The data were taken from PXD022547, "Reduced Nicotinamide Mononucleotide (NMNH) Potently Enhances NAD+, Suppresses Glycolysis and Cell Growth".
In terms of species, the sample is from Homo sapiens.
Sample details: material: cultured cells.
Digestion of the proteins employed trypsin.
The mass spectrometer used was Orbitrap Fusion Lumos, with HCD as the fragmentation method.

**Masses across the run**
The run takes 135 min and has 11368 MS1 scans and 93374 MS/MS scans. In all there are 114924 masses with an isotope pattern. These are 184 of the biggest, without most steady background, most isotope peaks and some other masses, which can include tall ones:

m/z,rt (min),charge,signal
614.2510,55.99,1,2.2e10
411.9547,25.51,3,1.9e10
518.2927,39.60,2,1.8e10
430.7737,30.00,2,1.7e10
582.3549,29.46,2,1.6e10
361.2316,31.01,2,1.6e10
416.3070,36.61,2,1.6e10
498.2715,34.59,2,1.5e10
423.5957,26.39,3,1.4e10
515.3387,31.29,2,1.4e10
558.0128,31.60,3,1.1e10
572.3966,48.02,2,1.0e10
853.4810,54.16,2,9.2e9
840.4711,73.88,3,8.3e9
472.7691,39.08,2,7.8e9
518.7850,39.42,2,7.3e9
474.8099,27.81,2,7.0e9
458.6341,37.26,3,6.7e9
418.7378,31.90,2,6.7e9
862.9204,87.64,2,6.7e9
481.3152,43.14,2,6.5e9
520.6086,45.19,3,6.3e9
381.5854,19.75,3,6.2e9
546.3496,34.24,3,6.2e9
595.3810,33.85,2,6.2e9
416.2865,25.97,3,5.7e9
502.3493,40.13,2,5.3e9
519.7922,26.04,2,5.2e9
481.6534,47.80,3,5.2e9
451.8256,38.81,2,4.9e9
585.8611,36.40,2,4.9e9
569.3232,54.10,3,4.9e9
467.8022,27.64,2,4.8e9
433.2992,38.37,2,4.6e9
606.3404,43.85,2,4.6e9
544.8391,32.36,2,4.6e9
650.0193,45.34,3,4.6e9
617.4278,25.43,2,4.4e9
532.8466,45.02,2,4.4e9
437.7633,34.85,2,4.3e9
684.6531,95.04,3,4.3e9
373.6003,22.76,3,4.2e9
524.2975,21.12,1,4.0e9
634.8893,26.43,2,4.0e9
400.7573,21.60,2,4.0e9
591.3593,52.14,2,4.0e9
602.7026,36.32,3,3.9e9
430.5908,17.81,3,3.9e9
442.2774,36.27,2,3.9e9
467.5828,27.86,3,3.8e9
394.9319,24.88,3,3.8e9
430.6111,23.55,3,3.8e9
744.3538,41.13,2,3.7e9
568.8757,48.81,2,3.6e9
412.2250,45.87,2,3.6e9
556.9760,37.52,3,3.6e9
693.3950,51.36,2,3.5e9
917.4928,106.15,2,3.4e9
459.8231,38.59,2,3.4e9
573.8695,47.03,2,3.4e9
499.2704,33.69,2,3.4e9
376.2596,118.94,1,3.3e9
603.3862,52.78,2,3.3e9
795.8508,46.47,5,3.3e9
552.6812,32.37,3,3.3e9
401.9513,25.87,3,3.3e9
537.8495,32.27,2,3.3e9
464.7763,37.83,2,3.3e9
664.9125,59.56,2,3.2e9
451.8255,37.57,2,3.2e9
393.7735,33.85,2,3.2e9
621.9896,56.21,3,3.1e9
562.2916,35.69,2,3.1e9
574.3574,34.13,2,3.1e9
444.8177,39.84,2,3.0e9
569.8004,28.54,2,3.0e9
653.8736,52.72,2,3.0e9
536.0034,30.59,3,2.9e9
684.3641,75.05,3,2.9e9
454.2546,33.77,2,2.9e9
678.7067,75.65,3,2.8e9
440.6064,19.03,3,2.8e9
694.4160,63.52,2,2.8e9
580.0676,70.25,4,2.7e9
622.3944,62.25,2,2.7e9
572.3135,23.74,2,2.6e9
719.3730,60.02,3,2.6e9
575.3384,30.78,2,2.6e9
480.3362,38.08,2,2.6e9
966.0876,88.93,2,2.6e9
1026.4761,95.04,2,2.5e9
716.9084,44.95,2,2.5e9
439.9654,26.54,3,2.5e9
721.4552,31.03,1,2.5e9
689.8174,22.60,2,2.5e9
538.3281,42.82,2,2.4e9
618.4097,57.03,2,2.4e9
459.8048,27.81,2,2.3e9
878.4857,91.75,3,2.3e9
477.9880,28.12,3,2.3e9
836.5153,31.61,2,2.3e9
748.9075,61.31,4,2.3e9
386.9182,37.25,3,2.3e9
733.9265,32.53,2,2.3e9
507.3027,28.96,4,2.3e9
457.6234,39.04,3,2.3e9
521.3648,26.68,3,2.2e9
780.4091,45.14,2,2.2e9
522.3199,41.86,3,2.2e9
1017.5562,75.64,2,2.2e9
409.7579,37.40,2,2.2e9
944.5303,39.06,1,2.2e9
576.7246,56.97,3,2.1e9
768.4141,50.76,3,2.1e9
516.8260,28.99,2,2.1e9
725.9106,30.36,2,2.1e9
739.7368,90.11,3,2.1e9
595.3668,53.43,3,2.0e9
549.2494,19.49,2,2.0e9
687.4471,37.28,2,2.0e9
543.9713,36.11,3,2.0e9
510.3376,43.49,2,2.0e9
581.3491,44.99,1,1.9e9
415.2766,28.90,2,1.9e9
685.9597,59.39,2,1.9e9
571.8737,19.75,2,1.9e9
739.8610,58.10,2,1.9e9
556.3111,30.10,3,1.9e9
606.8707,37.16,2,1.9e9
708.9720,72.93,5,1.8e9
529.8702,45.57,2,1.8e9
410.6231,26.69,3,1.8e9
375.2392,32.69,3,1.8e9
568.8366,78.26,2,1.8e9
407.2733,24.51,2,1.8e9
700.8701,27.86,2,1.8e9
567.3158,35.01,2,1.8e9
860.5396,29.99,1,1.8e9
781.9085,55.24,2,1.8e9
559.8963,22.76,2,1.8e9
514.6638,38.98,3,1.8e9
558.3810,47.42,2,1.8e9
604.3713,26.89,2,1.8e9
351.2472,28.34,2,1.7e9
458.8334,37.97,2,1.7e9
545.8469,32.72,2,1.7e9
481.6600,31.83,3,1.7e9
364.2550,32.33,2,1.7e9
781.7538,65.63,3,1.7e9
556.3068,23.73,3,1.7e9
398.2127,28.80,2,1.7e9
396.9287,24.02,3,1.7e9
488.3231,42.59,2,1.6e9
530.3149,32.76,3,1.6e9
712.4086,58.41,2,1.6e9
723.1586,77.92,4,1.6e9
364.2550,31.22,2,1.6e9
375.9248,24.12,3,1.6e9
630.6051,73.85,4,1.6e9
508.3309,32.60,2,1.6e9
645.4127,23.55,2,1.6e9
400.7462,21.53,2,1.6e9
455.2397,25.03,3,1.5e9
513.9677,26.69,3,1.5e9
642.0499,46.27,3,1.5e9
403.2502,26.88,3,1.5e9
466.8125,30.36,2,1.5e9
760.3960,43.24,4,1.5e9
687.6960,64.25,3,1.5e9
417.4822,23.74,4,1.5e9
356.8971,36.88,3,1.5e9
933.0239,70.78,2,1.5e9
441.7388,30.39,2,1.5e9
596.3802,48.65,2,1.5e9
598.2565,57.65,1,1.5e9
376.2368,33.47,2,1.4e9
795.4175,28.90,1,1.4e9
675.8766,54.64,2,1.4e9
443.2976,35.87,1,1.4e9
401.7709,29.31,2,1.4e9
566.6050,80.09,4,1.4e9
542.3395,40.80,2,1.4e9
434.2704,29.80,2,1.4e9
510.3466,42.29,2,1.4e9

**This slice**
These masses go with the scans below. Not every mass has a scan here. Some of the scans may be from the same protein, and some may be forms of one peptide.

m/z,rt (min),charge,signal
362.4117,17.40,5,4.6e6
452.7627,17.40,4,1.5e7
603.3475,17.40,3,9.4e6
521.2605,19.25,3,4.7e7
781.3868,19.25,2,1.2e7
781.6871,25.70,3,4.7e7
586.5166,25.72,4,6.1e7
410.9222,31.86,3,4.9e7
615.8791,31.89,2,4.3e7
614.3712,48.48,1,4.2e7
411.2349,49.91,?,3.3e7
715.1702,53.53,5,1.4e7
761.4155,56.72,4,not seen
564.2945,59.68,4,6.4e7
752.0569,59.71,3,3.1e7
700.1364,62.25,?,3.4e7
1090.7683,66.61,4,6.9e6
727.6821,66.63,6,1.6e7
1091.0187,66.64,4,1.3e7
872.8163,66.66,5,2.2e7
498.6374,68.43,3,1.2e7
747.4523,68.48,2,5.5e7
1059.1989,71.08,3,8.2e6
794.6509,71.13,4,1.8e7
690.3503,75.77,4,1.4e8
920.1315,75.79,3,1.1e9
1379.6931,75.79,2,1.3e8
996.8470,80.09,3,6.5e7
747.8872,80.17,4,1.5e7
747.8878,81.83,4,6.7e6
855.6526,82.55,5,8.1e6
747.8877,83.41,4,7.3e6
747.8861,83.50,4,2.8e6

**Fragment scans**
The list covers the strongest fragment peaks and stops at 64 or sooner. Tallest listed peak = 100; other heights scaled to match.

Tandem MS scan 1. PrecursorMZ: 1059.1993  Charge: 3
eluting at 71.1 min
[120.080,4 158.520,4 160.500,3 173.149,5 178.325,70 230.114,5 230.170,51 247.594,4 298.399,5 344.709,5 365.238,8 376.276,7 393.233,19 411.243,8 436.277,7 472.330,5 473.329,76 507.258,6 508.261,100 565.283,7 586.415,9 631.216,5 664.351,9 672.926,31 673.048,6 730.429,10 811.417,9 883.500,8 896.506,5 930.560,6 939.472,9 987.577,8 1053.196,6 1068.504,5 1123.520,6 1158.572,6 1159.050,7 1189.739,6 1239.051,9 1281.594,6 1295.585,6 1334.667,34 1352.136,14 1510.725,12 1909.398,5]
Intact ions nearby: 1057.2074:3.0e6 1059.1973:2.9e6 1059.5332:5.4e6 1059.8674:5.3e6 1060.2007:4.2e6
Assignments: y1 +K[TMT6plex] at 376.276, y2 +P at 473.329, y3 +L at 586.415, y6 +AC[Carbamidomethyl]L at 930.560, y7 +G at 987.577, y8^2 +K[TMT6plex] at 672.926, y9^2 +D at 730.429, y19^2 at 1334.667, b1 +[TMT6plex]-Y at 393.233, b2 +N[Deamidated] at 508.261, b3 +G at 565.283, b4 +V at 664.351, b5 +F at 811.417, b6 +Q at 939.472, b15^2 at 1123.520, b16^2 +A at 1159.050, b17^2 +C[Carbamidomethyl] at 1239.051, b18^2 +L at 1295.585, b19^2 +L at 1352.136, a1 at 365.238, precursor-H2O^3 at 1053.196, imm F at 120.080, cleaved tag at 230.170
Call: [TMT6plex]-YN[Deamidated]GVFQEC[Carbamidomethyl]C[Carbamidomethyl]QAEDK[TMT6plex]GAC[Carbamidomethyl]LLPK[TMT6plex]
Confidence in the match: 99%

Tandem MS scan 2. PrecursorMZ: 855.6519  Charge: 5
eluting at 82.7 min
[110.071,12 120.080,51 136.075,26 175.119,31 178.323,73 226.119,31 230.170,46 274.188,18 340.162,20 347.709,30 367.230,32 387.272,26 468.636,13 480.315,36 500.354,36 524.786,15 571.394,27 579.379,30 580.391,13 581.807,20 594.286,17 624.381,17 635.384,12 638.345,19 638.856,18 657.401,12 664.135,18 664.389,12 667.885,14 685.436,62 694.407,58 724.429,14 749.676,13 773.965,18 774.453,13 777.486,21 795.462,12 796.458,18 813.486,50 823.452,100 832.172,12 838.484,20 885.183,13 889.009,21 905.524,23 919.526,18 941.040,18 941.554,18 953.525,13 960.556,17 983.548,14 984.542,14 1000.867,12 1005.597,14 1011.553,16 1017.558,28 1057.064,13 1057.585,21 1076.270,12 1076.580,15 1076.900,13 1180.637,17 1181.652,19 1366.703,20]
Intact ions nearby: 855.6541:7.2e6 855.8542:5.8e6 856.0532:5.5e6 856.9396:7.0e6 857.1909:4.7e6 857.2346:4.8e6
Assignments: y1 +R at 175.119, y2 +V at 274.188, y3 +I at 387.272, y4 +L at 500.354, y5 +A at 571.394, y6 +N at 685.436, y7 +Q at 813.486, y8 +F at 960.556, y10 +YG at 1180.637, y12 +GE at 1366.703, y15^2 +EK[TMT6plex]L at 983.548, y23^3 at 1076.900, b5 at 594.286, y7-NH3 at 796.458, int(PQN) at 340.162, imm H at 110.071, imm F at 120.080, imm Y at 136.075, cleaved tag at 230.170
Call: HLVDEPQNLIK[TMT6plex]QNC[Carbamidomethyl]DQFEK[TMT6plex]LGEYGFQNALIVR
Confidence in the match: 90%

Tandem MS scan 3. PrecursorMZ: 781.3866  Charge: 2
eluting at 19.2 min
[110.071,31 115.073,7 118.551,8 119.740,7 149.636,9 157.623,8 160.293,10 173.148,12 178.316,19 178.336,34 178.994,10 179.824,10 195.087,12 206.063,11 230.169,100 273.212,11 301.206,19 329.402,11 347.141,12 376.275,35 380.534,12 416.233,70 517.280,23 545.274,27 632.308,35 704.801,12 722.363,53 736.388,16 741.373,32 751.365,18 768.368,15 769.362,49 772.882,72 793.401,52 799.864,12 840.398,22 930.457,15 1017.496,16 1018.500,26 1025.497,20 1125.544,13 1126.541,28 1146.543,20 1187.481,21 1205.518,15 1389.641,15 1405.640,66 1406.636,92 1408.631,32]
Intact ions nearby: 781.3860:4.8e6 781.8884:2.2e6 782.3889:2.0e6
Assignments: y1 +K[TMT6plex] at 376.275, y4 +GC[Carbamidomethyl]E at 722.363, y5 +A at 793.401, y6 +H at 930.457, y7 +S at 1017.496, y8 +E at 1146.543, b1 +[TMT6plex]-A at 301.206, b2 +D at 416.233, b3 +E at 545.274, b4 +S at 632.308, b5 +H at 769.362, b6 +A at 840.398, b5-H2O at 751.365, a1 at 273.212, a3 at 517.280, a5 at 741.373, precursor-NH3^2 at 772.882, imm H at 110.071, cleaved tag at 230.169
Call: [TMT6plex]-ADESHAGC[Carbamidomethyl]EK[TMT6plex]
Confidence in the match: 99%

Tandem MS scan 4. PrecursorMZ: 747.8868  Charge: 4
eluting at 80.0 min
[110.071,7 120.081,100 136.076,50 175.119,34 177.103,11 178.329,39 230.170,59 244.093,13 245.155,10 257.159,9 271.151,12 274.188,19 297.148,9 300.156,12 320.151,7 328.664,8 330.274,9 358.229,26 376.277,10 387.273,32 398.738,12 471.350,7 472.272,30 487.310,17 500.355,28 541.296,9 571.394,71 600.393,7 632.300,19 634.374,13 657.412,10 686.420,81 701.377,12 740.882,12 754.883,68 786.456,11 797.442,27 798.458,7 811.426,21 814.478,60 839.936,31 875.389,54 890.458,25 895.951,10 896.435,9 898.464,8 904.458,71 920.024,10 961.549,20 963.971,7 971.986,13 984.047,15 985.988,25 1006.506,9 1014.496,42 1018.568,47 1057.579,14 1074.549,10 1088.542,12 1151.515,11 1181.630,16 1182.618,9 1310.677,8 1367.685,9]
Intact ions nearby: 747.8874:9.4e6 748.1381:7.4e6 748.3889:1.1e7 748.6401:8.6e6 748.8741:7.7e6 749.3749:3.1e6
Relative to scan 2, this peptide measures about 1285.71 Da lighter. The peaks in common include that scan's y1, y2, y3, y4 and y5.
Assignments: y1 +R at 175.119, y2 +V at 274.188, y3 +I at 387.273, y4 +L at 500.355, y5 +A at 571.394, y6 +N[Deamidated] at 686.420, y7 +Q at 814.478, y8 +F at 961.549, y9 +G at 1018.568, y10 +Y at 1181.630, y11 +E at 1310.677, y12 +G at 1367.685, y15^2 +EK[TMT6plex]L at 984.047, y16^2 +F at 1057.579, b1 +[TMT6plex]-Q at 358.229, b2 +N at 472.272, b3 +C[Carbamidomethyl] at 632.300, b5 +DQ at 875.389, b8^2 +FEK[TMT6plex] at 754.883, b9^2 +L at 811.426, b10^2 +G at 839.936, b11^2 +E at 904.458, b12^2 +Y at 985.988, b13^2 +G at 1014.496, y2-NH3 at 257.159, b11-NH3^2 at 895.951, int(DQ) at 244.093, int(LGE) at 300.156, int(K[TMT6plex]L) at 471.350, int(EK[TMT6plex]) at 487.310, int(EK[TMT6plex]L) at 600.393, int(FEK[TMT6plex]) at 634.374, int(EK[TMT6plex]LG) at 657.412, imm F at 120.081, imm Y at 136.076, cleaved tag at 230.170
Call: [TMT6plex]-QNC[Carbamidomethyl]DQFEK[TMT6plex]LGEYGFQN[Deamidated]ALIVR
Confidence in the match: 99%

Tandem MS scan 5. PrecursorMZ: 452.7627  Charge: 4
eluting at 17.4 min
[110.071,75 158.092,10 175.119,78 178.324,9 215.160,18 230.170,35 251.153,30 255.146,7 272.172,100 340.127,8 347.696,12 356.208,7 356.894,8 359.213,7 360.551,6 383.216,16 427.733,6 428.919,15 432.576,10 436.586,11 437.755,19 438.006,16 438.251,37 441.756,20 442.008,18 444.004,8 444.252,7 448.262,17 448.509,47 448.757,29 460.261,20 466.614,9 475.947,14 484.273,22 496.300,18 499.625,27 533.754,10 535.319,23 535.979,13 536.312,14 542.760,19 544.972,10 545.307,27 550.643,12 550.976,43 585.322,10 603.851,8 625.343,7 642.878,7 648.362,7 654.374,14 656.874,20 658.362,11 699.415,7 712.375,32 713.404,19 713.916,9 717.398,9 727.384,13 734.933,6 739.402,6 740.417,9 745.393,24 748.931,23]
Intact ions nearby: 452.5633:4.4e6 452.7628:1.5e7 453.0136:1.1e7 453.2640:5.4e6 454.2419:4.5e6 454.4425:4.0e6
Assignments: y1 +R at 175.119, y3 +AH at 383.216, y4 +I at 496.300, y5 +E at 625.343, y6 +S at 712.375, y7^2 +K[TMT6plex] at 535.319, y8^2 +H at 603.851, y9^2 +T at 654.374, y9^3 at 436.586, b2^2 +[TMT6plex]-RD at 251.153, b4 +TH at 739.402, b7^2 +K[TMT6plex]SE at 656.874, b7^3 at 438.251, b8^3 +I at 475.947, b9^2 +A at 748.931, b9^3 at 499.625, b10^3 +H at 545.307, y1-NH3 at 158.092, b2-NH3 at 484.273, b3-NH3 at 585.322, b7-NH3^2 at 648.362, b9-NH3^2 at 740.417, precursor-H2O^4 at 448.262, precursor-NH3^4 at 448.509, imm H at 110.071, cleaved tag at 230.170, precursor-NH3^4 isotope at 448.757
Call: [TMT6plex]-RDTHK[TMT6plex]SEIAHR
Confidence in the match: 99%

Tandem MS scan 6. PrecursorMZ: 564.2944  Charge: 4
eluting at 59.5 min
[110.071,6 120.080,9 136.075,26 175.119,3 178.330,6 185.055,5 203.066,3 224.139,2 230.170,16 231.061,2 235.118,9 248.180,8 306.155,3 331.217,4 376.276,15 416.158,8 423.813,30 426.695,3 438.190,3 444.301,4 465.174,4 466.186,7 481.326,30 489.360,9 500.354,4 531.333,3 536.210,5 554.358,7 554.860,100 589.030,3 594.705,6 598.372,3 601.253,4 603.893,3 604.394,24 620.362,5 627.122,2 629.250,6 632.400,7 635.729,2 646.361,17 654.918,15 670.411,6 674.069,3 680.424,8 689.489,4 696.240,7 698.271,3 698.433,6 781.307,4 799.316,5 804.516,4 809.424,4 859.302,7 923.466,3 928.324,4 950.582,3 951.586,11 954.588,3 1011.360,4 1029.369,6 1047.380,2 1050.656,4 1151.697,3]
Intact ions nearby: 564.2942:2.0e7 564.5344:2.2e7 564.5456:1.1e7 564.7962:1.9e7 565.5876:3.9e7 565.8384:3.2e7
Assignments: y1 +K[TMT6plex] at 376.276, y2 +L at 489.360, y3^2 +K[TMT6plex] at 423.813, y4^2 +D at 481.326, y5^2 +F at 554.860, y6^2 +V at 604.394, y7^2 +T at 654.918, y8^2 +S at 698.433, b2 +DD at 231.061, b4 +PH at 465.174, b5 +A at 536.210, b6 +C[Carbamidomethyl] at 696.240, b7 +Y at 859.302, b9 +ST at 1047.380, b8-H2O at 928.324, b9-H2O at 1029.369, a2 at 203.066, int(PH) at 235.118, int(PHA) at 306.155, int(PHAC[Carbamidomethyl]) at 466.186, int(FDK[TMT6plex]) at 620.362, int(PHAC[Carbamidomethyl]Y) at 629.250, imm H at 110.071, imm F at 120.080, imm Y at 136.075, cleaved tag at 230.170
Call: DDPHAC[Carbamidomethyl]YSTVFDK[TMT6plex]LK[TMT6plex]
Confidence in the match: 99%

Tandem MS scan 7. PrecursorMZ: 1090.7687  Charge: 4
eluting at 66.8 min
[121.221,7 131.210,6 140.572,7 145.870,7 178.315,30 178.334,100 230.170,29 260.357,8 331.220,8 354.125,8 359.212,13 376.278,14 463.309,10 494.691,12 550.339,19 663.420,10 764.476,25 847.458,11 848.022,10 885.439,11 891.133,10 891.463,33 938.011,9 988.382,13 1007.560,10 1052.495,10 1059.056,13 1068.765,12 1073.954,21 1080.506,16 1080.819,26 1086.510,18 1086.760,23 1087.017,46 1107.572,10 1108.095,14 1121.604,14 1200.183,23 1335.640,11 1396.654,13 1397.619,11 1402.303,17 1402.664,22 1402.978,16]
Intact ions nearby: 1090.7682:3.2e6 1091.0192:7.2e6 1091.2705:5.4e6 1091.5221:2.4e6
Assignments: y1 +K[TMT6plex] at 376.278, y2 +S at 463.309, y3 +S at 550.339, y4 +I at 663.420, y5 +T at 764.476, y7 +QD at 1007.560, y8 +N at 1121.604, y10 +C[Carbamidomethyl]D at 1396.654, y19^3 at 891.133, b1 +[TMT6plex]-E at 359.212, b6 at 988.382, b6^2 at 494.691, b16^2 at 1073.954, b23^3 at 1080.506, b19-H2O^2 at 1335.640, a1 at 331.220, precursor-NH3^4 at 1086.510, cleaved tag at 230.170, precursor-NH3^4 isotope at 1086.760, precursor-NH3^4 2nd isotope at 1087.017
Call: [TMT6plex]-EC[Carbamidomethyl]C[Carbamidomethyl]HGDLLEC[Carbamidomethyl]ADDRADLAK[TMT6plex]YIC[Carbamidomethyl]DNQDTISSK[TMT6plex]
Confidence in the match: 90%

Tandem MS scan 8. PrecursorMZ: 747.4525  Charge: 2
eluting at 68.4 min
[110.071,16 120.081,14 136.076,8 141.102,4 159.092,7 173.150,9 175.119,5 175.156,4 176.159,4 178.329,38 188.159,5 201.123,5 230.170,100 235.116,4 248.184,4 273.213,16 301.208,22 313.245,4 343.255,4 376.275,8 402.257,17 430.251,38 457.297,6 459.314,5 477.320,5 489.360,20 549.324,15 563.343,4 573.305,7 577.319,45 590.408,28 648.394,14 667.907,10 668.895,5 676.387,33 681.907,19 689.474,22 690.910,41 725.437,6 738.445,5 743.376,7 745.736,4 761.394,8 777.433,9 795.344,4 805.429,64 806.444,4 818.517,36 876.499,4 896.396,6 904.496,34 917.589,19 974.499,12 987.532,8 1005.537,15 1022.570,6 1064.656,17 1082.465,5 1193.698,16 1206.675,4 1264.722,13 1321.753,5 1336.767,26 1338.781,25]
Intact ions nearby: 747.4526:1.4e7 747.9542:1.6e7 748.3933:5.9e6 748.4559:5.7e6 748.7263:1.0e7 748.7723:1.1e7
Assignments: y2 +K[TMT6plex]L at 489.360, y3 +T at 590.408, y4 +V at 689.474, y5 +E at 818.517, y6 +V at 917.589, y7 +F at 1064.656, y8 +E at 1193.698, b1 +[TMT6plex]-A at 301.208, b2 +E at 430.251, b3 +F at 577.319, b4 +V at 676.387, b5 +E at 805.429, b6 +V at 904.496, b7 +T at 1005.537, b8^2 +K[TMT6plex] at 681.907, b7-H2O at 987.532, a1 at 273.213, a2 at 402.257, a3 at 549.324, a4 at 648.394, a5 at 777.433, a6 at 876.499, precursor-H2O^2 at 738.445, int(VT) at 201.123, int(TK[TMT6plex]) at 459.314, imm F at 120.081, cleaved tag at 230.170
Call: [TMT6plex]-AEFVEVTK[TMT6plex]L
Confidence in the match: 99%

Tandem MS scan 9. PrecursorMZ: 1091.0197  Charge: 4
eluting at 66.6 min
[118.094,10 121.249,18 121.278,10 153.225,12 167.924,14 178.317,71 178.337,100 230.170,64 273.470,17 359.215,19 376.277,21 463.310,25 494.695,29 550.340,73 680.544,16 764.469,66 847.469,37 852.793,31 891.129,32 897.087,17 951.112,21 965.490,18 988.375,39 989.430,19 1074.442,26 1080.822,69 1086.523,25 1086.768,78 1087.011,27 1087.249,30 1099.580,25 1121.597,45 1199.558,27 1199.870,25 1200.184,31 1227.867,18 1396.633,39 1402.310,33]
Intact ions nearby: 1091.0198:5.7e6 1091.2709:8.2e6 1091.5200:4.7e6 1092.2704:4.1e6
Assignments: y1 +K[TMT6plex] at 376.277, y2 +S at 463.310, y3 +S at 550.340, y5 +TI at 764.469, y8 +NQD at 1121.597, y10 +C[Carbamidomethyl]D at 1396.633, y18^3 at 852.793, y19^3 +D at 891.129, b1 +[TMT6plex]-E at 359.215, b6 at 988.375, b6^2 at 494.695, b20^3 at 951.112, b26^3 at 1199.558, precursor-NH3^4 at 1086.523, cleaved tag at 230.170, precursor-NH3^4 isotope at 1086.768, precursor-NH3^4 2nd isotope at 1087.011
Call: [TMT6plex]-EC[Carbamidomethyl]C[Carbamidomethyl]HGDLLEC[Carbamidomethyl]ADDRADLAK[TMT6plex]YIC[Carbamidomethyl]DNQDTISSK[TMT6plex] as its M+1 isotope
Confidence in the match: 90%

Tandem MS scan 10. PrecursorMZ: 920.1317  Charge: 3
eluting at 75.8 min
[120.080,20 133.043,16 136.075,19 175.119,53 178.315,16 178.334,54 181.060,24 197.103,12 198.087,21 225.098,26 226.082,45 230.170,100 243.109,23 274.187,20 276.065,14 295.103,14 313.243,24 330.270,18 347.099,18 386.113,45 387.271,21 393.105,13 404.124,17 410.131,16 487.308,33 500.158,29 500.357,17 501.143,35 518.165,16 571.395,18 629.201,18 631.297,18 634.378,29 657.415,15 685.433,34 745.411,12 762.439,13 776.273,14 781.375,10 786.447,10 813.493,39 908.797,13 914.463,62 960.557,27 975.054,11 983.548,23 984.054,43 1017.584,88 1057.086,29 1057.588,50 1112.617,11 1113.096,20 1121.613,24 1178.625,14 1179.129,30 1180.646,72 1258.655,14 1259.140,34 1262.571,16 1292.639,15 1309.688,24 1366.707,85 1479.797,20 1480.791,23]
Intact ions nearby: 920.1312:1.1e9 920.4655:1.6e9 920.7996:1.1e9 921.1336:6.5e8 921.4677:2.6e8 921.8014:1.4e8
Against scan 4, the neutral mass is about 230.14 Da lighter. Shared peaks include scan 4's y1, y2, y3, y4 and y5.
Assignments: y1 +R at 175.119, y2 +V at 274.187, y3 +I at 387.271, y4 +L at 500.357, y5 +A at 571.395, y6 +N at 685.433, y7 +Q at 813.493, y8 +F at 960.557, y9 +G at 1017.584, y10 +Y at 1180.646, y11 +E at 1309.688, y12 +G at 1366.707, y13 +L at 1479.797, y15^2 +EK[TMT6plex] at 983.548, y16^2 +F at 1057.086, y18^2 +DQ at 1178.625, b2 +QN at 243.109, b4 +C[Carbamidomethyl]D at 518.165, b20^2 at 1292.639, b2-H2O at 225.098, b2-NH3 at 226.082, b3-NH3 at 386.113, b4-H2O at 500.158, b4-NH3 at 501.143, b5-NH3 at 629.201, b6-NH3 at 776.273, b8-NH3 at 1262.571, b8-H2O^2 at 631.297, precursor-NH3^3 at 914.463, int(C[Carbamidomethyl]D) at 276.065, int(C[Carbamidomethyl]DQ) at 404.124, int(EK[TMT6plex]) at 487.308, int(FEK[TMT6plex]) at 634.378, int(EK[TMT6plex]LG) at 657.415, int(QFEK[TMT6plex]) at 762.439, imm F at 120.080, imm C(cam) at 133.043, imm Y at 136.075, cleaved tag at 230.170, y15^2 isotope at 984.054, y16^2 isotope at 1057.588, y18^2 isotope at 1179.129, y13 isotope at 1480.791
Call: QNC[Carbamidomethyl]DQFEK[TMT6plex]LGEYGFQNALIVR
Confidence in the match: 99%

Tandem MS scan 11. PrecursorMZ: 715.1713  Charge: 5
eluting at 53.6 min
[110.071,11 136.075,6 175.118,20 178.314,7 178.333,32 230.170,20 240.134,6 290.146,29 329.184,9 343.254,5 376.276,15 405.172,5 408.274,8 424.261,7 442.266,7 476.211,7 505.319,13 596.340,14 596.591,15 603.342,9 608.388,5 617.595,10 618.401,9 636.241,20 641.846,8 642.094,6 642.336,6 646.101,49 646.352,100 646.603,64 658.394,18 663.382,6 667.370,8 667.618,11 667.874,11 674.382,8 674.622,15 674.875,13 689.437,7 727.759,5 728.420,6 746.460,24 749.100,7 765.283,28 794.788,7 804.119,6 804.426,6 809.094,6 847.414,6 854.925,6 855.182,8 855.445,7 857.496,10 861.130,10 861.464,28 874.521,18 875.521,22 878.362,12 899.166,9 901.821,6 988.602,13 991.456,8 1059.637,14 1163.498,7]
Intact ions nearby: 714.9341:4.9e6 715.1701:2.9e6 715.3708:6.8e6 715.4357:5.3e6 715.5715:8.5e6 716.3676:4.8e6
Assignments: y1 +R at 175.118, y2 +D at 290.146, y3 +D at 405.172, y4 +A at 476.211, y5 +C[Carbamidomethyl] at 636.241, y6 +E at 765.283, y7 +L at 878.362, y8 +L at 991.456, y10 +GD at 1163.498, b1 +[TMT6plex]-L at 343.254, b4 +VTD at 658.394, b16^3 at 861.130, imm H at 110.071, cleaved tag at 230.170, b16^3 isotope at 861.464
Call: [TMT6plex]-LVTDLTK[TMT6plex]VHK[TMT6plex]EC[Carbamidomethyl]C[Carbamidomethyl]HGDLLEC[Carbamidomethyl]ADDR
Confidence in the match: 99%

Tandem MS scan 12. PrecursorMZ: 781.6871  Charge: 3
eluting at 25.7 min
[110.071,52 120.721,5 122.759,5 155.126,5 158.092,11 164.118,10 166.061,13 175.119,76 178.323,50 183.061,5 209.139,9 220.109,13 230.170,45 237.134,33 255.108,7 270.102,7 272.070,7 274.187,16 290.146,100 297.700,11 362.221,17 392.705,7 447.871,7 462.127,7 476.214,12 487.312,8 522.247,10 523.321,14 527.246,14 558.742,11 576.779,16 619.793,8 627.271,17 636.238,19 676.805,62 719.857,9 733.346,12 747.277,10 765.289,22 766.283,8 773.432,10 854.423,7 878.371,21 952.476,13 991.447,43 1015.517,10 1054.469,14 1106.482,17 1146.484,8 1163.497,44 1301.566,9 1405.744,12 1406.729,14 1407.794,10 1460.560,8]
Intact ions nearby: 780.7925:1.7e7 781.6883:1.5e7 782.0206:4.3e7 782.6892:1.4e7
Against scan 11, this peptide measures about 1228.78 Da lighter. The peaks in common include scan 11's y1, y2, y4, y5, y6, y7, y8 and y10.
Assignments: y1 +R at 175.119, y2 +D at 290.146, y4 +AD at 476.214, y5 +C[Carbamidomethyl] at 636.238, y6 +E at 765.289, y7 +L at 878.371, y8 +L at 991.447, y9 +D at 1106.482, y10 +G at 1163.497, y12 +C[Carbamidomethyl]H at 1460.560, b2 +VH at 237.134, b3^2 +K[TMT6plex] at 297.700, b4^2 +E at 362.221, b6^2 +C[Carbamidomethyl]C[Carbamidomethyl] at 522.247, b9^2 +HGD at 676.805, b10^2 +L at 733.346, b12^2 +LE at 854.423, y1-NH3 at 158.092, y6-H2O at 747.277, y10-NH3 at 1146.484, a2 at 209.139, int(C[Carbamidomethyl]ADD) at 462.127, imm H at 110.071, cleaved tag at 230.170
Call: VHK[TMT6plex]EC[Carbamidomethyl]C[Carbamidomethyl]HGDLLEC[Carbamidomethyl]ADDR
Confidence in the match: 99%

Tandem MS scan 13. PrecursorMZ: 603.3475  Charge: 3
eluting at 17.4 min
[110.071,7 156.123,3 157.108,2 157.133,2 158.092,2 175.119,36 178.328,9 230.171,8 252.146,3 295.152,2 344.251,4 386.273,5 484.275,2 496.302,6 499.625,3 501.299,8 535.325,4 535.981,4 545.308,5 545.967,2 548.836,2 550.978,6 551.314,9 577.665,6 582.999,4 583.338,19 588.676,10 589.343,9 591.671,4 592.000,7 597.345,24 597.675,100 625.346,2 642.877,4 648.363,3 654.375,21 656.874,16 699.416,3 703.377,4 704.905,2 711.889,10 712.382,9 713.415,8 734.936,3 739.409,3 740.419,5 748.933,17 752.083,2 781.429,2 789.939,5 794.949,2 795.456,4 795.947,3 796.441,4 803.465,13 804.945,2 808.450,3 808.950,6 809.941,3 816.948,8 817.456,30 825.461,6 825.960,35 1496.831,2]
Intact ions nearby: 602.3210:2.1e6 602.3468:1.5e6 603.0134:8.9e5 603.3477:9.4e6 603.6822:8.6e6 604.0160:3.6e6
Same neutral mass as scan 5, in a different charge state and at about the same time. The peaks in common include that scan's b7^2, b9^2, y1, y4, y5, y6, y7^2 and y9^2.
Assignments: y1 +R at 175.119, y4 +IAH at 496.302, y5 +E at 625.346, y6 +S at 712.382, y7^2 +K[TMT6plex] at 535.325, y9^2 +TH at 654.375, y10^2 +D at 711.889, b1 +[TMT6plex]-R at 386.273, b2 +D at 501.299, b4 +TH at 739.409, b5^2 +K[TMT6plex] at 548.836, b7^2 +SE at 656.874, b8^2 +I at 713.415, b9^2 +A at 748.933, b10^2 +H at 817.456, y1-H2O at 157.108, y1-NH3 at 158.092, y2-NH3 at 295.152, y10-NH3^2 at 703.377, b2-NH3 at 484.275, b6-H2O^2 at 583.338, b7-NH3^2 at 648.363, b8-NH3^2 at 704.905, b9-NH3^2 at 740.419, b10-H2O^2 at 808.450, b10-NH3^2 at 808.950, precursor-H2O^3 at 597.345, precursor-NH3^3 at 597.675, imm H at 110.071, cleaved tag at 230.171
Call: [TMT6plex]-RDTHK[TMT6plex]SEIAHR
Confidence in the match: 99%

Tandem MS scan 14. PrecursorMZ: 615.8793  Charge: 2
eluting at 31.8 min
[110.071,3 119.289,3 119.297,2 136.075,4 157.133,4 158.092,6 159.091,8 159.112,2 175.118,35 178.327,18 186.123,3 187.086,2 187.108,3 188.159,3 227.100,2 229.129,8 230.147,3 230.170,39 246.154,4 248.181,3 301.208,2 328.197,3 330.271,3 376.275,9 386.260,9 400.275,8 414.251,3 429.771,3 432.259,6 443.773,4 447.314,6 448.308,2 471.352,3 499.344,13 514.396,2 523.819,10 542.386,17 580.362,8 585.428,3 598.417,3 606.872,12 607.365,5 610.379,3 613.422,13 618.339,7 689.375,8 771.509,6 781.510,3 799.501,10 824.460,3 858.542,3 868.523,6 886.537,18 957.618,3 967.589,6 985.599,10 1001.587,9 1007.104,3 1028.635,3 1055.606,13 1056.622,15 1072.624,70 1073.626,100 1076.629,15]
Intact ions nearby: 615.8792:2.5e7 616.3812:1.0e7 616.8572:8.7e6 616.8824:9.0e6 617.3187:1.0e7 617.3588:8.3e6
Assignments: y1 +R at 175.118, y2 +A at 246.154, y4 +SV at 432.259, y5 +W at 618.339, y6 +A at 689.375, y7^2 +K[TMT6plex] at 523.819, y8^2 +L at 580.362, b3 +ALK[TMT6plex] at 542.386, b4 +A at 613.422, b5 +W at 799.501, b6 +S at 886.537, b6^2 at 443.773, b7 +V at 985.599, b8 +A at 1056.622, y1-NH3 at 158.092, y2-NH3 at 229.129, y3-NH3 at 328.197, y4-H2O at 414.251, y7-H2O at 1028.635, b6-H2O at 868.523, b7-H2O at 967.589, a2 at 157.133, a3 at 514.396, a4 at 585.428, a5 at 771.509, a6 at 858.542, precursor-H2O^2 at 606.872, precursor-NH3^2 at 607.365, imm W at 159.091, cleaved tag at 230.170
Call: ALK[TMT6plex]AWSVAR
Confidence in the match: 99%

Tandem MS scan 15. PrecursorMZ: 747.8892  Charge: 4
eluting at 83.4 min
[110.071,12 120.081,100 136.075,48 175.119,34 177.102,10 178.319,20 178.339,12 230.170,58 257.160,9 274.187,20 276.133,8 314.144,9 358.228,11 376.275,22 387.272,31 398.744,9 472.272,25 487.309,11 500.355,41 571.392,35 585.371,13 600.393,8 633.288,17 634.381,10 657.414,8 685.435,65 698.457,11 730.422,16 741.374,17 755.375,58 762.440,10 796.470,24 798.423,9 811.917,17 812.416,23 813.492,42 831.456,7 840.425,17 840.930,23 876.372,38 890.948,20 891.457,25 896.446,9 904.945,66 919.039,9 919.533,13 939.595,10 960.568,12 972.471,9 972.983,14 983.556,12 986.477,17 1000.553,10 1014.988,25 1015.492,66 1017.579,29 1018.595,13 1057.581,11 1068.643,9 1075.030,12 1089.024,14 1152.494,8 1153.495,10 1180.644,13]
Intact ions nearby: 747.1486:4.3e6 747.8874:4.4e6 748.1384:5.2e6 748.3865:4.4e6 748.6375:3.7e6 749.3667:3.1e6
Same precursor as scan 4, but 3 min later. A modification may sit on another residue here, which would move the fragments between the two sites. Recurring here: that scan's b1, y1, y2, y3, y4 and y5.
Assignments: y1 +R at 175.119, y2 +V at 274.187, y3 +I at 387.272, y4 +L at 500.355, y5 +A at 571.392, y6 +N at 685.435, y7 +Q at 813.492, y8 +F at 960.568, y9 +G at 1017.579, y10 +Y at 1180.644, y14^2 at 919.039, y15^2 +E at 983.556, b1 +[TMT6plex]-Q at 358.228, b3 +N[Deamidated]C[Carbamidomethyl] at 633.288, b5 +DQ at 876.372, b7 +FE at 1152.494, b8^2 +K[TMT6plex] at 755.375, b9^2 +L at 811.917, b10^2 +G at 840.425, b11^2 +E at 904.945, b12^2 +Y at 986.477, b13^2 +G at 1014.988, y2-NH3 at 257.160, y7-NH3 at 796.470, y8-NH3^2 at 472.272, y9-NH3 at 1000.553, b11-NH3^2 at 896.446, int(QF) at 276.133, int(QNA) at 314.144, int(EK[TMT6plex]) at 487.309, int(EK[TMT6plex]L) at 600.393, int(EK[TMT6plex]LG) at 657.414, imm F at 120.081, imm Y at 136.075, cleaved tag at 230.170, b9^2 isotope at 812.416, b10^2 isotope at 840.930, y14^2 isotope at 919.533, b7 isotope at 1153.495
Call: [TMT6plex]-QN[Deamidated]C[Carbamidomethyl]DQFEK[TMT6plex]LGEYGFQNALIVR
Confidence in the match: 55%
Close rivals: [TMT6plex]-QNC[Carbamidomethyl]DQ[Deamidated]FEK[TMT6plex]LGEYGFQNALIVR - 45%

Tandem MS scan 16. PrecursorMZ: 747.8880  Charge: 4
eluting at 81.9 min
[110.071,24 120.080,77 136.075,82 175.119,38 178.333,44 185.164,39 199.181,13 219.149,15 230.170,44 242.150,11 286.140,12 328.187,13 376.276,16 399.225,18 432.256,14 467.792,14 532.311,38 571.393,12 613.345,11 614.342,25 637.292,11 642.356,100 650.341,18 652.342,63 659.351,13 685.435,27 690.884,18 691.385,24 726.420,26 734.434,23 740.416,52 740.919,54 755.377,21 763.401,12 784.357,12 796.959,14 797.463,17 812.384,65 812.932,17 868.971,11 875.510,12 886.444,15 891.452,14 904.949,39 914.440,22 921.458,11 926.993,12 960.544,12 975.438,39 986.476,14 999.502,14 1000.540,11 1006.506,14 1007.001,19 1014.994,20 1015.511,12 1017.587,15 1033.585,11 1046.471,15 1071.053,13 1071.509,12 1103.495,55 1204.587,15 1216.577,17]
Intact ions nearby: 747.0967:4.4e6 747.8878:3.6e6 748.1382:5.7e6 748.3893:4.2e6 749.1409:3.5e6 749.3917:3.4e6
Assignments: y1 +R at 175.119, y5 at 571.393, y6 +N at 685.435, y9 +GFQ at 1017.587, b8^2 at 755.377, b11^2 +LGE at 904.949, b12^2 +Y at 986.476, b13^2 +G at 1014.994, imm F at 120.080, imm Y at 136.075, cleaved tag at 230.170
Call: [TMT6plex]-QN[Deamidated]C[Carbamidomethyl]DQFEK[TMT6plex]LGEYGFQNALIVR
Confidence in the match: 50%
Close rivals: [TMT6plex]-QNC[Carbamidomethyl]DQ[Deamidated]FEK[TMT6plex]LGEYGFQNALIVR - 10%; [TMT6plex]-Q[Deamidated]NC[Carbamidomethyl]DQFEK[TMT6plex]LGEYGFQNALIVR - 5%

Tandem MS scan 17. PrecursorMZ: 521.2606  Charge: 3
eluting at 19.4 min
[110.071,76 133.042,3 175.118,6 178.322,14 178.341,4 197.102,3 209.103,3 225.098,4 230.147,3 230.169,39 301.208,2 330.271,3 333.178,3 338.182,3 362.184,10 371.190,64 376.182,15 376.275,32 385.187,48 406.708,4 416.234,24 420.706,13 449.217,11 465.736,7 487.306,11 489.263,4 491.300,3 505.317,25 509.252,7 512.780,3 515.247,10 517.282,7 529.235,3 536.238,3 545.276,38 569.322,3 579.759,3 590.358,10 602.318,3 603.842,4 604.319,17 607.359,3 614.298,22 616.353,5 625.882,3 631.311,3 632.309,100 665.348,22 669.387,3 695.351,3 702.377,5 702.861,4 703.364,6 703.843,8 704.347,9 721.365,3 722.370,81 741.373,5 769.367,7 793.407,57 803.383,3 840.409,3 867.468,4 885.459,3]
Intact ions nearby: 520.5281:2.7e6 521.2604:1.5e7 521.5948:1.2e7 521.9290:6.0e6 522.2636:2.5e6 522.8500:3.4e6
The same neutral mass as scan 3, in a different charge state and at about the same time. The peaks in common include that scan's b2, b3, b4, b5, b6, y1, y4 and y5.
Assignments: y1 +K[TMT6plex] at 376.275, y2 +E at 505.317, y3 +C[Carbamidomethyl] at 665.348, y3^2 at 333.178, y4 +G at 722.370, y5 +A at 793.407, y6^2 +H at 465.736, y7^2 +S at 509.252, b1 +[TMT6plex]-A at 301.208, b2 +D at 416.234, b3 +E at 545.276, b4 +S at 632.309, b5 +H at 769.367, b5^2 at 385.187, b6 +A at 840.409, b6^2 at 420.706, b7^2 +G at 449.217, b8^2 +C[Carbamidomethyl] at 529.235, y2-H2O at 487.306, b4-H2O at 614.298, b5-H2O^2 at 376.182, a3 at 517.282, a5 at 741.373, int(SH-CO) at 197.102, int(HA) at 209.103, int(SH) at 225.098, imm H at 110.071, imm C(cam) at 133.042, cleaved tag at 230.169
Call: [TMT6plex]-ADESHAGC[Carbamidomethyl]EK[TMT6plex]
Confidence in the match: 99%

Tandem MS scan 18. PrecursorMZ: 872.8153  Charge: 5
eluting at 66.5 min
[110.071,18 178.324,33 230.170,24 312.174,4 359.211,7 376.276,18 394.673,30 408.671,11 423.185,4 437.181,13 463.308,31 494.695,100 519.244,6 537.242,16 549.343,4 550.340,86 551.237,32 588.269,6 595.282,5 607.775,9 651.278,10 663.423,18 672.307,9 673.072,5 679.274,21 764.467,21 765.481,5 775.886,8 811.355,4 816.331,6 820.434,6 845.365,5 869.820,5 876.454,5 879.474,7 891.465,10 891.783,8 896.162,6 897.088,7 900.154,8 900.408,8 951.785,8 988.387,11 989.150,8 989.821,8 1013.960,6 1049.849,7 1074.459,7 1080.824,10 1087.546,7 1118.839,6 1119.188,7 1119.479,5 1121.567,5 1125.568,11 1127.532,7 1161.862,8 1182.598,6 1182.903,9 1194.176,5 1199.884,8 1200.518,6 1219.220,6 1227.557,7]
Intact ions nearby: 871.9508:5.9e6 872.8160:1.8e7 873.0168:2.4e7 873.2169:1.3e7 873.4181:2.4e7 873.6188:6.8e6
Same neutral mass as scan 7, at another charge and at about the same time. Shared peaks include that scan's b1, b6, b6^2, y1, y2, y3, y4 and y5.
Assignments: y1 +K[TMT6plex] at 376.276, y2 +S at 463.308, y3 +S at 550.340, y4 +I at 663.423, y5 +T at 764.467, b1 +[TMT6plex]-E at 359.211, b2 +C[Carbamidomethyl] at 519.244, b3 +C[Carbamidomethyl] at 679.274, b4 +H at 816.331, b4^2 at 408.671, b5^2 +G at 437.181, b6 +D at 988.387, b6^2 at 494.695, b7^2 +L at 551.237, b8^2 +L at 607.775, b9^2 +E at 672.307, a3 at 651.278, imm H at 110.071, cleaved tag at 230.170
Call: [TMT6plex]-EC[Carbamidomethyl]C[Carbamidomethyl]HGDLLEC[Carbamidomethyl]ADDRADLAK[TMT6plex]YIC[Carbamidomethyl]DNQDTISSK[TMT6plex]
Confidence in the match: 90%

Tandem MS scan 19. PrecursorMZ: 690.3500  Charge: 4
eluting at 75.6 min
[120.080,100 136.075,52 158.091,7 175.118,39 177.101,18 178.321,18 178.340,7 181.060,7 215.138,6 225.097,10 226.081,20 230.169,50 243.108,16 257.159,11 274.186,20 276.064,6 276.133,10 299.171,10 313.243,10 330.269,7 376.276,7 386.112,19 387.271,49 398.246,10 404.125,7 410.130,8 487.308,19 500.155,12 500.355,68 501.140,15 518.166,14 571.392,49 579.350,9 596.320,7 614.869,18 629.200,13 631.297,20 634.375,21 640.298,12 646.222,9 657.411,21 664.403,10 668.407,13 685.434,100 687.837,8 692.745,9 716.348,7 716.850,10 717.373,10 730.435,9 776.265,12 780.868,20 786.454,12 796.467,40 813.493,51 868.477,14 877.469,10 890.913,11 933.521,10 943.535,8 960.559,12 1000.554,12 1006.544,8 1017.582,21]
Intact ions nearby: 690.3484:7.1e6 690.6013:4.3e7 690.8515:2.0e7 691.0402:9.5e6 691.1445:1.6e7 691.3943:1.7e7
The same neutral mass as scan 10, in a different charge state and at about the same time. Recurring here: scan 10's y2, y3, y4, y5, y6, y7, y8 and y9.
Assignments: y1 +R at 175.118, y2 +V at 274.186, y3 +I at 387.271, y4 +L at 500.355, y5 +A at 571.392, y6 +N at 685.434, y7 +Q at 813.493, y8 +F at 960.559, y9 +G at 1017.582, b2 +QN at 243.108, b4 +C[Carbamidomethyl]D at 518.166, b5 +Q at 646.222, b8^2 +FEK[TMT6plex] at 640.298, y1-NH3 at 158.091, y2-NH3 at 257.159, y6-NH3 at 668.407, y7-NH3 at 796.467, y8-NH3 at 943.535, y9-NH3 at 1000.554, b2-H2O at 225.097, b2-NH3 at 226.081, b3-NH3 at 386.112, b4-H2O at 500.155, b4-NH3 at 501.140, b5-NH3 at 629.200, b6-NH3 at 776.265, b8-H2O^2 at 631.297, b9-H2O^2 at 687.837, b10-H2O^2 at 716.348, b11-H2O^2 at 780.868, b13-H2O^2 at 890.913, int(C[Carbamidomethyl]D) at 276.064, int(QF) at 276.133, int(NAL) at 299.171, int(C[Carbamidomethyl]DQ) at 404.125, int(EK[TMT6plex]) at 487.308, int(FEK[TMT6plex]) at 634.375, int(EK[TMT6plex]LG) at 657.411, imm F at 120.080, imm Y at 136.075, cleaved tag at 230.169, b10-H2O^2 isotope at 716.850
Call: QNC[Carbamidomethyl]DQFEK[TMT6plex]LGEYGFQNALIVR
Confidence in the match: 99%

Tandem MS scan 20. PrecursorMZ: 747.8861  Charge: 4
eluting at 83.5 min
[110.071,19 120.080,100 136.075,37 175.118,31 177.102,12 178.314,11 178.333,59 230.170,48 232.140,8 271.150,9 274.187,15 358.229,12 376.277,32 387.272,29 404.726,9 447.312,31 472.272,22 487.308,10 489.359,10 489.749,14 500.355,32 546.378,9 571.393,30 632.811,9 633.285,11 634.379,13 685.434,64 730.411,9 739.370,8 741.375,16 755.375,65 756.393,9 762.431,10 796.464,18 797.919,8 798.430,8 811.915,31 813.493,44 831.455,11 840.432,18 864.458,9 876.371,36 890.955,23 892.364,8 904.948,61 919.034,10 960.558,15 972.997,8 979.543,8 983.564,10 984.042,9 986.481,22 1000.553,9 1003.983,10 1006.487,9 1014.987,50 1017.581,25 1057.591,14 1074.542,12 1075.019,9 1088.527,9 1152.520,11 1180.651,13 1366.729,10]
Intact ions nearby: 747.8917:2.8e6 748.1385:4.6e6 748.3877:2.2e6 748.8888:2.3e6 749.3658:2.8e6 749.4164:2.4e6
Same precursor as scan 4, but 4 min later. A modification may sit on another residue here, which would move the fragments between the two sites. Shared peaks include scan 4's b1, b2, y1, y2, y3, y4 and y5.
Assignments: y1 +R at 175.118, y2 +V at 274.187, y3 +I at 387.272, y4 +L at 500.355, y5 +A at 571.393, y6 +N at 685.434, y7 +Q at 813.493, y8 +F at 960.558, y9 +G at 1017.581, y10 +Y at 1180.651, y14^2 at 919.034, b1 +[TMT6plex]-Q at 358.229, b2 +N at 472.272, b5 +C[Carbamidomethyl]DQ[Deamidated] at 876.371, b8^2 +FEK[TMT6plex] at 755.375, b9^2 +L at 811.915, b10^2 +G at 840.432, b11^2 +E at 904.948, b12^2 +Y at 986.481, b13^2 +G at 1014.987, b14^2 +F at 1088.527, y7-NH3 at 796.464, y9-NH3 at 1000.553, b13-NH3^2 at 1006.487, int(EK[TMT6plex]) at 487.308, int(FEK[TMT6plex]) at 634.379, imm F at 120.080, imm Y at 136.075, cleaved tag at 230.170
Call: [TMT6plex]-QNC[Carbamidomethyl]DQ[Deamidated]FEK[TMT6plex]LGEYGFQNALIVR
Confidence in the match: 60%
Close rivals: [TMT6plex]-QN[Deamidated]C[Carbamidomethyl]DQFEK[TMT6plex]LGEYGFQNALIVR - 35%

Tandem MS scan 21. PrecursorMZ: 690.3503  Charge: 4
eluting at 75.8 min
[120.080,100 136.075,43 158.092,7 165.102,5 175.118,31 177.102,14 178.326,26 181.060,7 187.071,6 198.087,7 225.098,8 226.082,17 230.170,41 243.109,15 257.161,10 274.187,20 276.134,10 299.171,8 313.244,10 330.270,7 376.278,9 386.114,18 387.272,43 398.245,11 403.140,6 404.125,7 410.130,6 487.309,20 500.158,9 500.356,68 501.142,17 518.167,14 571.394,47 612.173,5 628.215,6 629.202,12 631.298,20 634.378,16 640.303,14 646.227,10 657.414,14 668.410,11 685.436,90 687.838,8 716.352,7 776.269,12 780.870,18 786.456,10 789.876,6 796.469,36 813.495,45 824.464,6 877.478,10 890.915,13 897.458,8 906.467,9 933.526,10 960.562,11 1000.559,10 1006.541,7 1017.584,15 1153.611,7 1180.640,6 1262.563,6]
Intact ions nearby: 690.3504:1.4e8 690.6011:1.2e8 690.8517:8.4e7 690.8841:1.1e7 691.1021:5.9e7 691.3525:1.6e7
Same neutral mass as scan 10, at another charge and at about the same time. Shared peaks include that scan's y3, y4, y5, y6, y7, y8, y9 and y10.
Assignments: y1 +R at 175.118, y2 +V at 274.187, y3 +I at 387.272, y4 +L at 500.356, y5 +A at 571.394, y6 +N at 685.436, y7 +Q at 813.495, y8 +F at 960.562, y9 +G at 1017.584, y10 +Y at 1180.640, b2 +QN at 243.109, b3 +C[Carbamidomethyl] at 403.140, b4 +D at 518.167, b5 +Q at 646.227, b8^2 +FEK[TMT6plex] at 640.303, b11^2 +LGE at 789.876, y1-NH3 at 158.092, y2-NH3 at 257.161, y6-NH3 at 668.410, y7-NH3 at 796.469, y9-NH3 at 1000.559, b2-H2O at 225.098, b2-NH3 at 226.082, b3-NH3 at 386.114, b4-H2O at 500.158, b4-NH3 at 501.142, b5-H2O at 628.215, b5-NH3 at 629.202, b6-NH3 at 776.269, b8-NH3 at 1262.563, b8-H2O^2 at 631.298, b9-H2O^2 at 687.838, b10-H2O^2 at 716.352, b11-H2O^2 at 780.870, b13-H2O^2 at 890.915, int(GE) at 187.071, int(QF) at 276.134, int(NAL) at 299.171, int(C[Carbamidomethyl]DQ) at 404.125, int(EK[TMT6plex]) at 487.309, int(FEK[TMT6plex]) at 634.378, int(EK[TMT6plex]LG) at 657.414, imm F at 120.080, imm Y at 136.075, cleaved tag at 230.170
Call: QNC[Carbamidomethyl]DQFEK[TMT6plex]LGEYGFQNALIVR
Confidence in the match: 99%

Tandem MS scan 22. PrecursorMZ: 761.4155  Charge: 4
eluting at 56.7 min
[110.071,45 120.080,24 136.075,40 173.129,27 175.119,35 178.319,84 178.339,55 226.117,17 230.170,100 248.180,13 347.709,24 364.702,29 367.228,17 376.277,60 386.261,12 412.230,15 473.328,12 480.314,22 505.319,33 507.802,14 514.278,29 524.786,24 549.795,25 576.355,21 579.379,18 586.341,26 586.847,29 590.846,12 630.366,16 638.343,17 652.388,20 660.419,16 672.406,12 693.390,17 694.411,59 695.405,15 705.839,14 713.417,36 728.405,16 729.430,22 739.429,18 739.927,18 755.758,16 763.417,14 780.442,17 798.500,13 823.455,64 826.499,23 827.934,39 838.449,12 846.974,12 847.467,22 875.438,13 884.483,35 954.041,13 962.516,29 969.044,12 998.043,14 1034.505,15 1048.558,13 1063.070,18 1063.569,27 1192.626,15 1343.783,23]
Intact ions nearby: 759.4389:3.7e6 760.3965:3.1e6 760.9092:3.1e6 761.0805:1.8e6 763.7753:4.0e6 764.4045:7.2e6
Assignments: y1 +K[TMT6plex] at 376.277, y2 +E at 505.319, y3 +F at 652.388, y4 +Q at 780.442, y9^2 at 827.934, y10^2 +I at 884.483, y12^2 +NL at 998.043, b1 +[TMT6plex]-H at 367.228, b2 +L at 480.314, b3 +V at 579.379, b4 +D at 694.411, b4^2 at 347.709, b5 +E at 823.455, b5^2 at 412.230, b7 +PQ at 1048.558, b7^2 at 524.786, b9^2 +NL at 638.343, y4-NH3 at 763.417, imm H at 110.071, imm F at 120.080, cleaved tag at 230.170
Call: [TMT6plex]-HLVDEPQNLIK[TMT6plex]QNC[Carbamidomethyl]DQFEK[TMT6plex]
Confidence in the match: 99%

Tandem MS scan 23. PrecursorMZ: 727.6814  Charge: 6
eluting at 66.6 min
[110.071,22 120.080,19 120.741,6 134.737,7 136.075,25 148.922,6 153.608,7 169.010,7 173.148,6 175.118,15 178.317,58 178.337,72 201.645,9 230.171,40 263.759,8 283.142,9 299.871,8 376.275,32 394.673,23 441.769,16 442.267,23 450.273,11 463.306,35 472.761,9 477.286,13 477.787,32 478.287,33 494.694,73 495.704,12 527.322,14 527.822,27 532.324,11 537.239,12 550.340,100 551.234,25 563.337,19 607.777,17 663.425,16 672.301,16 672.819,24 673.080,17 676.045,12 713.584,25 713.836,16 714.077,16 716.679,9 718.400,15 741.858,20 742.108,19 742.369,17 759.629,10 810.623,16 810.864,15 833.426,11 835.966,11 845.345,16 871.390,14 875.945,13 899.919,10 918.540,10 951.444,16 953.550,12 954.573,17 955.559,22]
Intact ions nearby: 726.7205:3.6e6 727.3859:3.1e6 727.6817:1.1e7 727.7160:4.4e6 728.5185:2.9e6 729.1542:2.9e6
Assignments: y1 +K[TMT6plex] at 376.275, y2 +S at 463.306, y3 +S at 550.340, y4 +I at 663.425, b6^2 at 494.694, b7^2 +L at 551.234, b8^2 +L at 607.777, b9^2 +E at 672.301, b12^2 +C[Carbamidomethyl]AD at 845.345, y3-H2O at 532.324, imm H at 110.071, imm Y at 136.075, cleaved tag at 230.171
Call: [TMT6plex]-EC[Carbamidomethyl]C[Carbamidomethyl]HGDLLEC[Carbamidomethyl]ADDRADLAK[TMT6plex]YIC[Carbamidomethyl]DNQDTISSK[TMT6plex] as its M+1 isotope
Confidence in the match: 85%

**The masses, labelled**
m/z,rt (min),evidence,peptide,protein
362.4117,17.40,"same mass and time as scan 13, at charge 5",[TMT6plex]-RDTHK[TMT6plex]SEIAHR,"ALB of Bos taurus, a contaminant"
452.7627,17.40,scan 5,[TMT6plex]-RDTHK[TMT6plex]SEIAHR,"ALB of Bos taurus, a contaminant"
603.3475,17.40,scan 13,[TMT6plex]-RDTHK[TMT6plex]SEIAHR,"ALB of Bos taurus, a contaminant"
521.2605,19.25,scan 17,[TMT6plex]-ADESHAGC[Carbamidomethyl]EK[TMT6plex],"ALB of Bos taurus, a contaminant"
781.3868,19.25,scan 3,[TMT6plex]-ADESHAGC[Carbamidomethyl]EK[TMT6plex],"ALB of Bos taurus, a contaminant"
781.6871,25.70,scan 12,VHK[TMT6plex]EC[Carbamidomethyl]C[Carbamidomethyl]HGDLLEC[Carbamidomethyl]ADDR,"ALB of Bos taurus, a contaminant"
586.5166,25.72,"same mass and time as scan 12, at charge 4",VHK[TMT6plex]EC[Carbamidomethyl]C[Carbamidomethyl]HGDLLEC[Carbamidomethyl]ADDR,"ALB of Bos taurus, a contaminant"
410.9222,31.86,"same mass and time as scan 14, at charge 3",ALK[TMT6plex]AWSVAR,"ALB of Bos taurus, a contaminant"
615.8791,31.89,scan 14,ALK[TMT6plex]AWSVAR,"ALB of Bos taurus, a contaminant"
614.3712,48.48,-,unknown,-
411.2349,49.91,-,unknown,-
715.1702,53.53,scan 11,[TMT6plex]-LVTDLTK[TMT6plex]VHK[TMT6plex]EC[Carbamidomethyl]C[Carbamidomethyl]HGDLLEC[Carbamidomethyl]ADDR,"ALB of Bos taurus, a contaminant"
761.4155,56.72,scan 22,[TMT6plex]-HLVDEPQNLIK[TMT6plex]QNC[Carbamidomethyl]DQFEK[TMT6plex],"ALB of Bos taurus, a contaminant"
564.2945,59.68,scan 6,DDPHAC[Carbamidomethyl]YSTVFDK[TMT6plex]LK[TMT6plex],"ALB of Bos taurus, a contaminant"
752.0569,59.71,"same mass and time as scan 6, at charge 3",DDPHAC[Carbamidomethyl]YSTVFDK[TMT6plex]LK[TMT6plex],"ALB of Bos taurus, a contaminant"
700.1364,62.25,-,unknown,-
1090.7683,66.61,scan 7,[TMT6plex]-EC[Carbamidomethyl]C[Carbamidomethyl]HGDLLEC[Carbamidomethyl]ADDRADLAK[TMT6plex]YIC[Carbamidomethyl]DNQDTISSK[TMT6plex],"ALB of Bos taurus, a contaminant"
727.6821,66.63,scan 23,[TMT6plex]-EC[Carbamidomethyl]C[Carbamidomethyl]HGDLLEC[Carbamidomethyl]ADDRADLAK[TMT6plex]YIC[Carbamidomethyl]DNQDTISSK[TMT6plex] as its M+1 isotope,"ALB of Bos taurus, a contaminant"
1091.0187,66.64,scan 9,[TMT6plex]-EC[Carbamidomethyl]C[Carbamidomethyl]HGDLLEC[Carbamidomethyl]ADDRADLAK[TMT6plex]YIC[Carbamidomethyl]DNQDTISSK[TMT6plex] as its M+1 isotope,"ALB of Bos taurus, a contaminant"
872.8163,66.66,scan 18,[TMT6plex]-EC[Carbamidomethyl]C[Carbamidomethyl]HGDLLEC[Carbamidomethyl]ADDRADLAK[TMT6plex]YIC[Carbamidomethyl]DNQDTISSK[TMT6plex],"ALB of Bos taurus, a contaminant"
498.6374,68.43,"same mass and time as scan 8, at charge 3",[TMT6plex]-AEFVEVTK[TMT6plex]L,"ALB of Bos taurus, a contaminant"
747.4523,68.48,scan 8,[TMT6plex]-AEFVEVTK[TMT6plex]L,"ALB of Bos taurus, a contaminant"
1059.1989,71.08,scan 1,[TMT6plex]-YN[Deamidated]GVFQEC[Carbamidomethyl]C[Carbamidomethyl]QAEDK[TMT6plex]GAC[Carbamidomethyl]LLPK[TMT6plex],"ALB of Bos taurus, a contaminant"
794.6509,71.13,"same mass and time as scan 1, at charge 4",[TMT6plex]-YN[Deamidated]GVFQEC[Carbamidomethyl]C[Carbamidomethyl]QAEDK[TMT6plex]GAC[Carbamidomethyl]LLPK[TMT6plex],"ALB of Bos taurus, a contaminant"
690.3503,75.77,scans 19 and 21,QNC[Carbamidomethyl]DQFEK[TMT6plex]LGEYGFQNALIVR,"ALB of Bos taurus, a contaminant"
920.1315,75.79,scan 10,QNC[Carbamidomethyl]DQFEK[TMT6plex]LGEYGFQNALIVR,"ALB of Bos taurus, a contaminant"
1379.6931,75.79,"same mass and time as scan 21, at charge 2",QNC[Carbamidomethyl]DQFEK[TMT6plex]LGEYGFQNALIVR,"ALB of Bos taurus, a contaminant"
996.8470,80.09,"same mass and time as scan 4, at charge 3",[TMT6plex]-QNC[Carbamidomethyl]DQFEK[TMT6plex]LGEYGFQN[Deamidated]ALIVR,"ALB of Bos taurus, a contaminant"
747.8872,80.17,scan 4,[TMT6plex]-QNC[Carbamidomethyl]DQFEK[TMT6plex]LGEYGFQN[Deamidated]ALIVR,"ALB of Bos taurus, a contaminant"
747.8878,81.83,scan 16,[TMT6plex]-QN[Deamidated]C[Carbamidomethyl]DQFEK[TMT6plex]LGEYGFQNALIVR (only a guess),"ALB of Bos taurus, a contaminant, if the peptide is right"
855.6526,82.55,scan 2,HLVDEPQNLIK[TMT6plex]QNC[Carbamidomethyl]DQFEK[TMT6plex]LGEYGFQNALIVR,"ALB of Bos taurus, a contaminant"
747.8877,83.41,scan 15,[TMT6plex]-QN[Deamidated]C[Carbamidomethyl]DQFEK[TMT6plex]LGEYGFQNALIVR (site uncertain),"ALB of Bos taurus, a contaminant"
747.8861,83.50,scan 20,[TMT6plex]-QNC[Carbamidomethyl]DQ[Deamidated]FEK[TMT6plex]LGEYGFQNALIVR (site uncertain),"ALB of Bos taurus, a contaminant"

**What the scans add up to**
- Scans 1, 2, 3, 4, 5, 6, 7, 8, 9, 10, 11, 12, 13, 14, 15, 17, 18, 19, 20, 21, 22 and 23: 12 peptides of Albumin (ALB, P02769, Bos taurus), a common contaminant. These scans cover residues 24-34, 79-88, 184-204, 233-241, 249-297 and 387-433 of its 607 residues. Scan 16 may belong here too.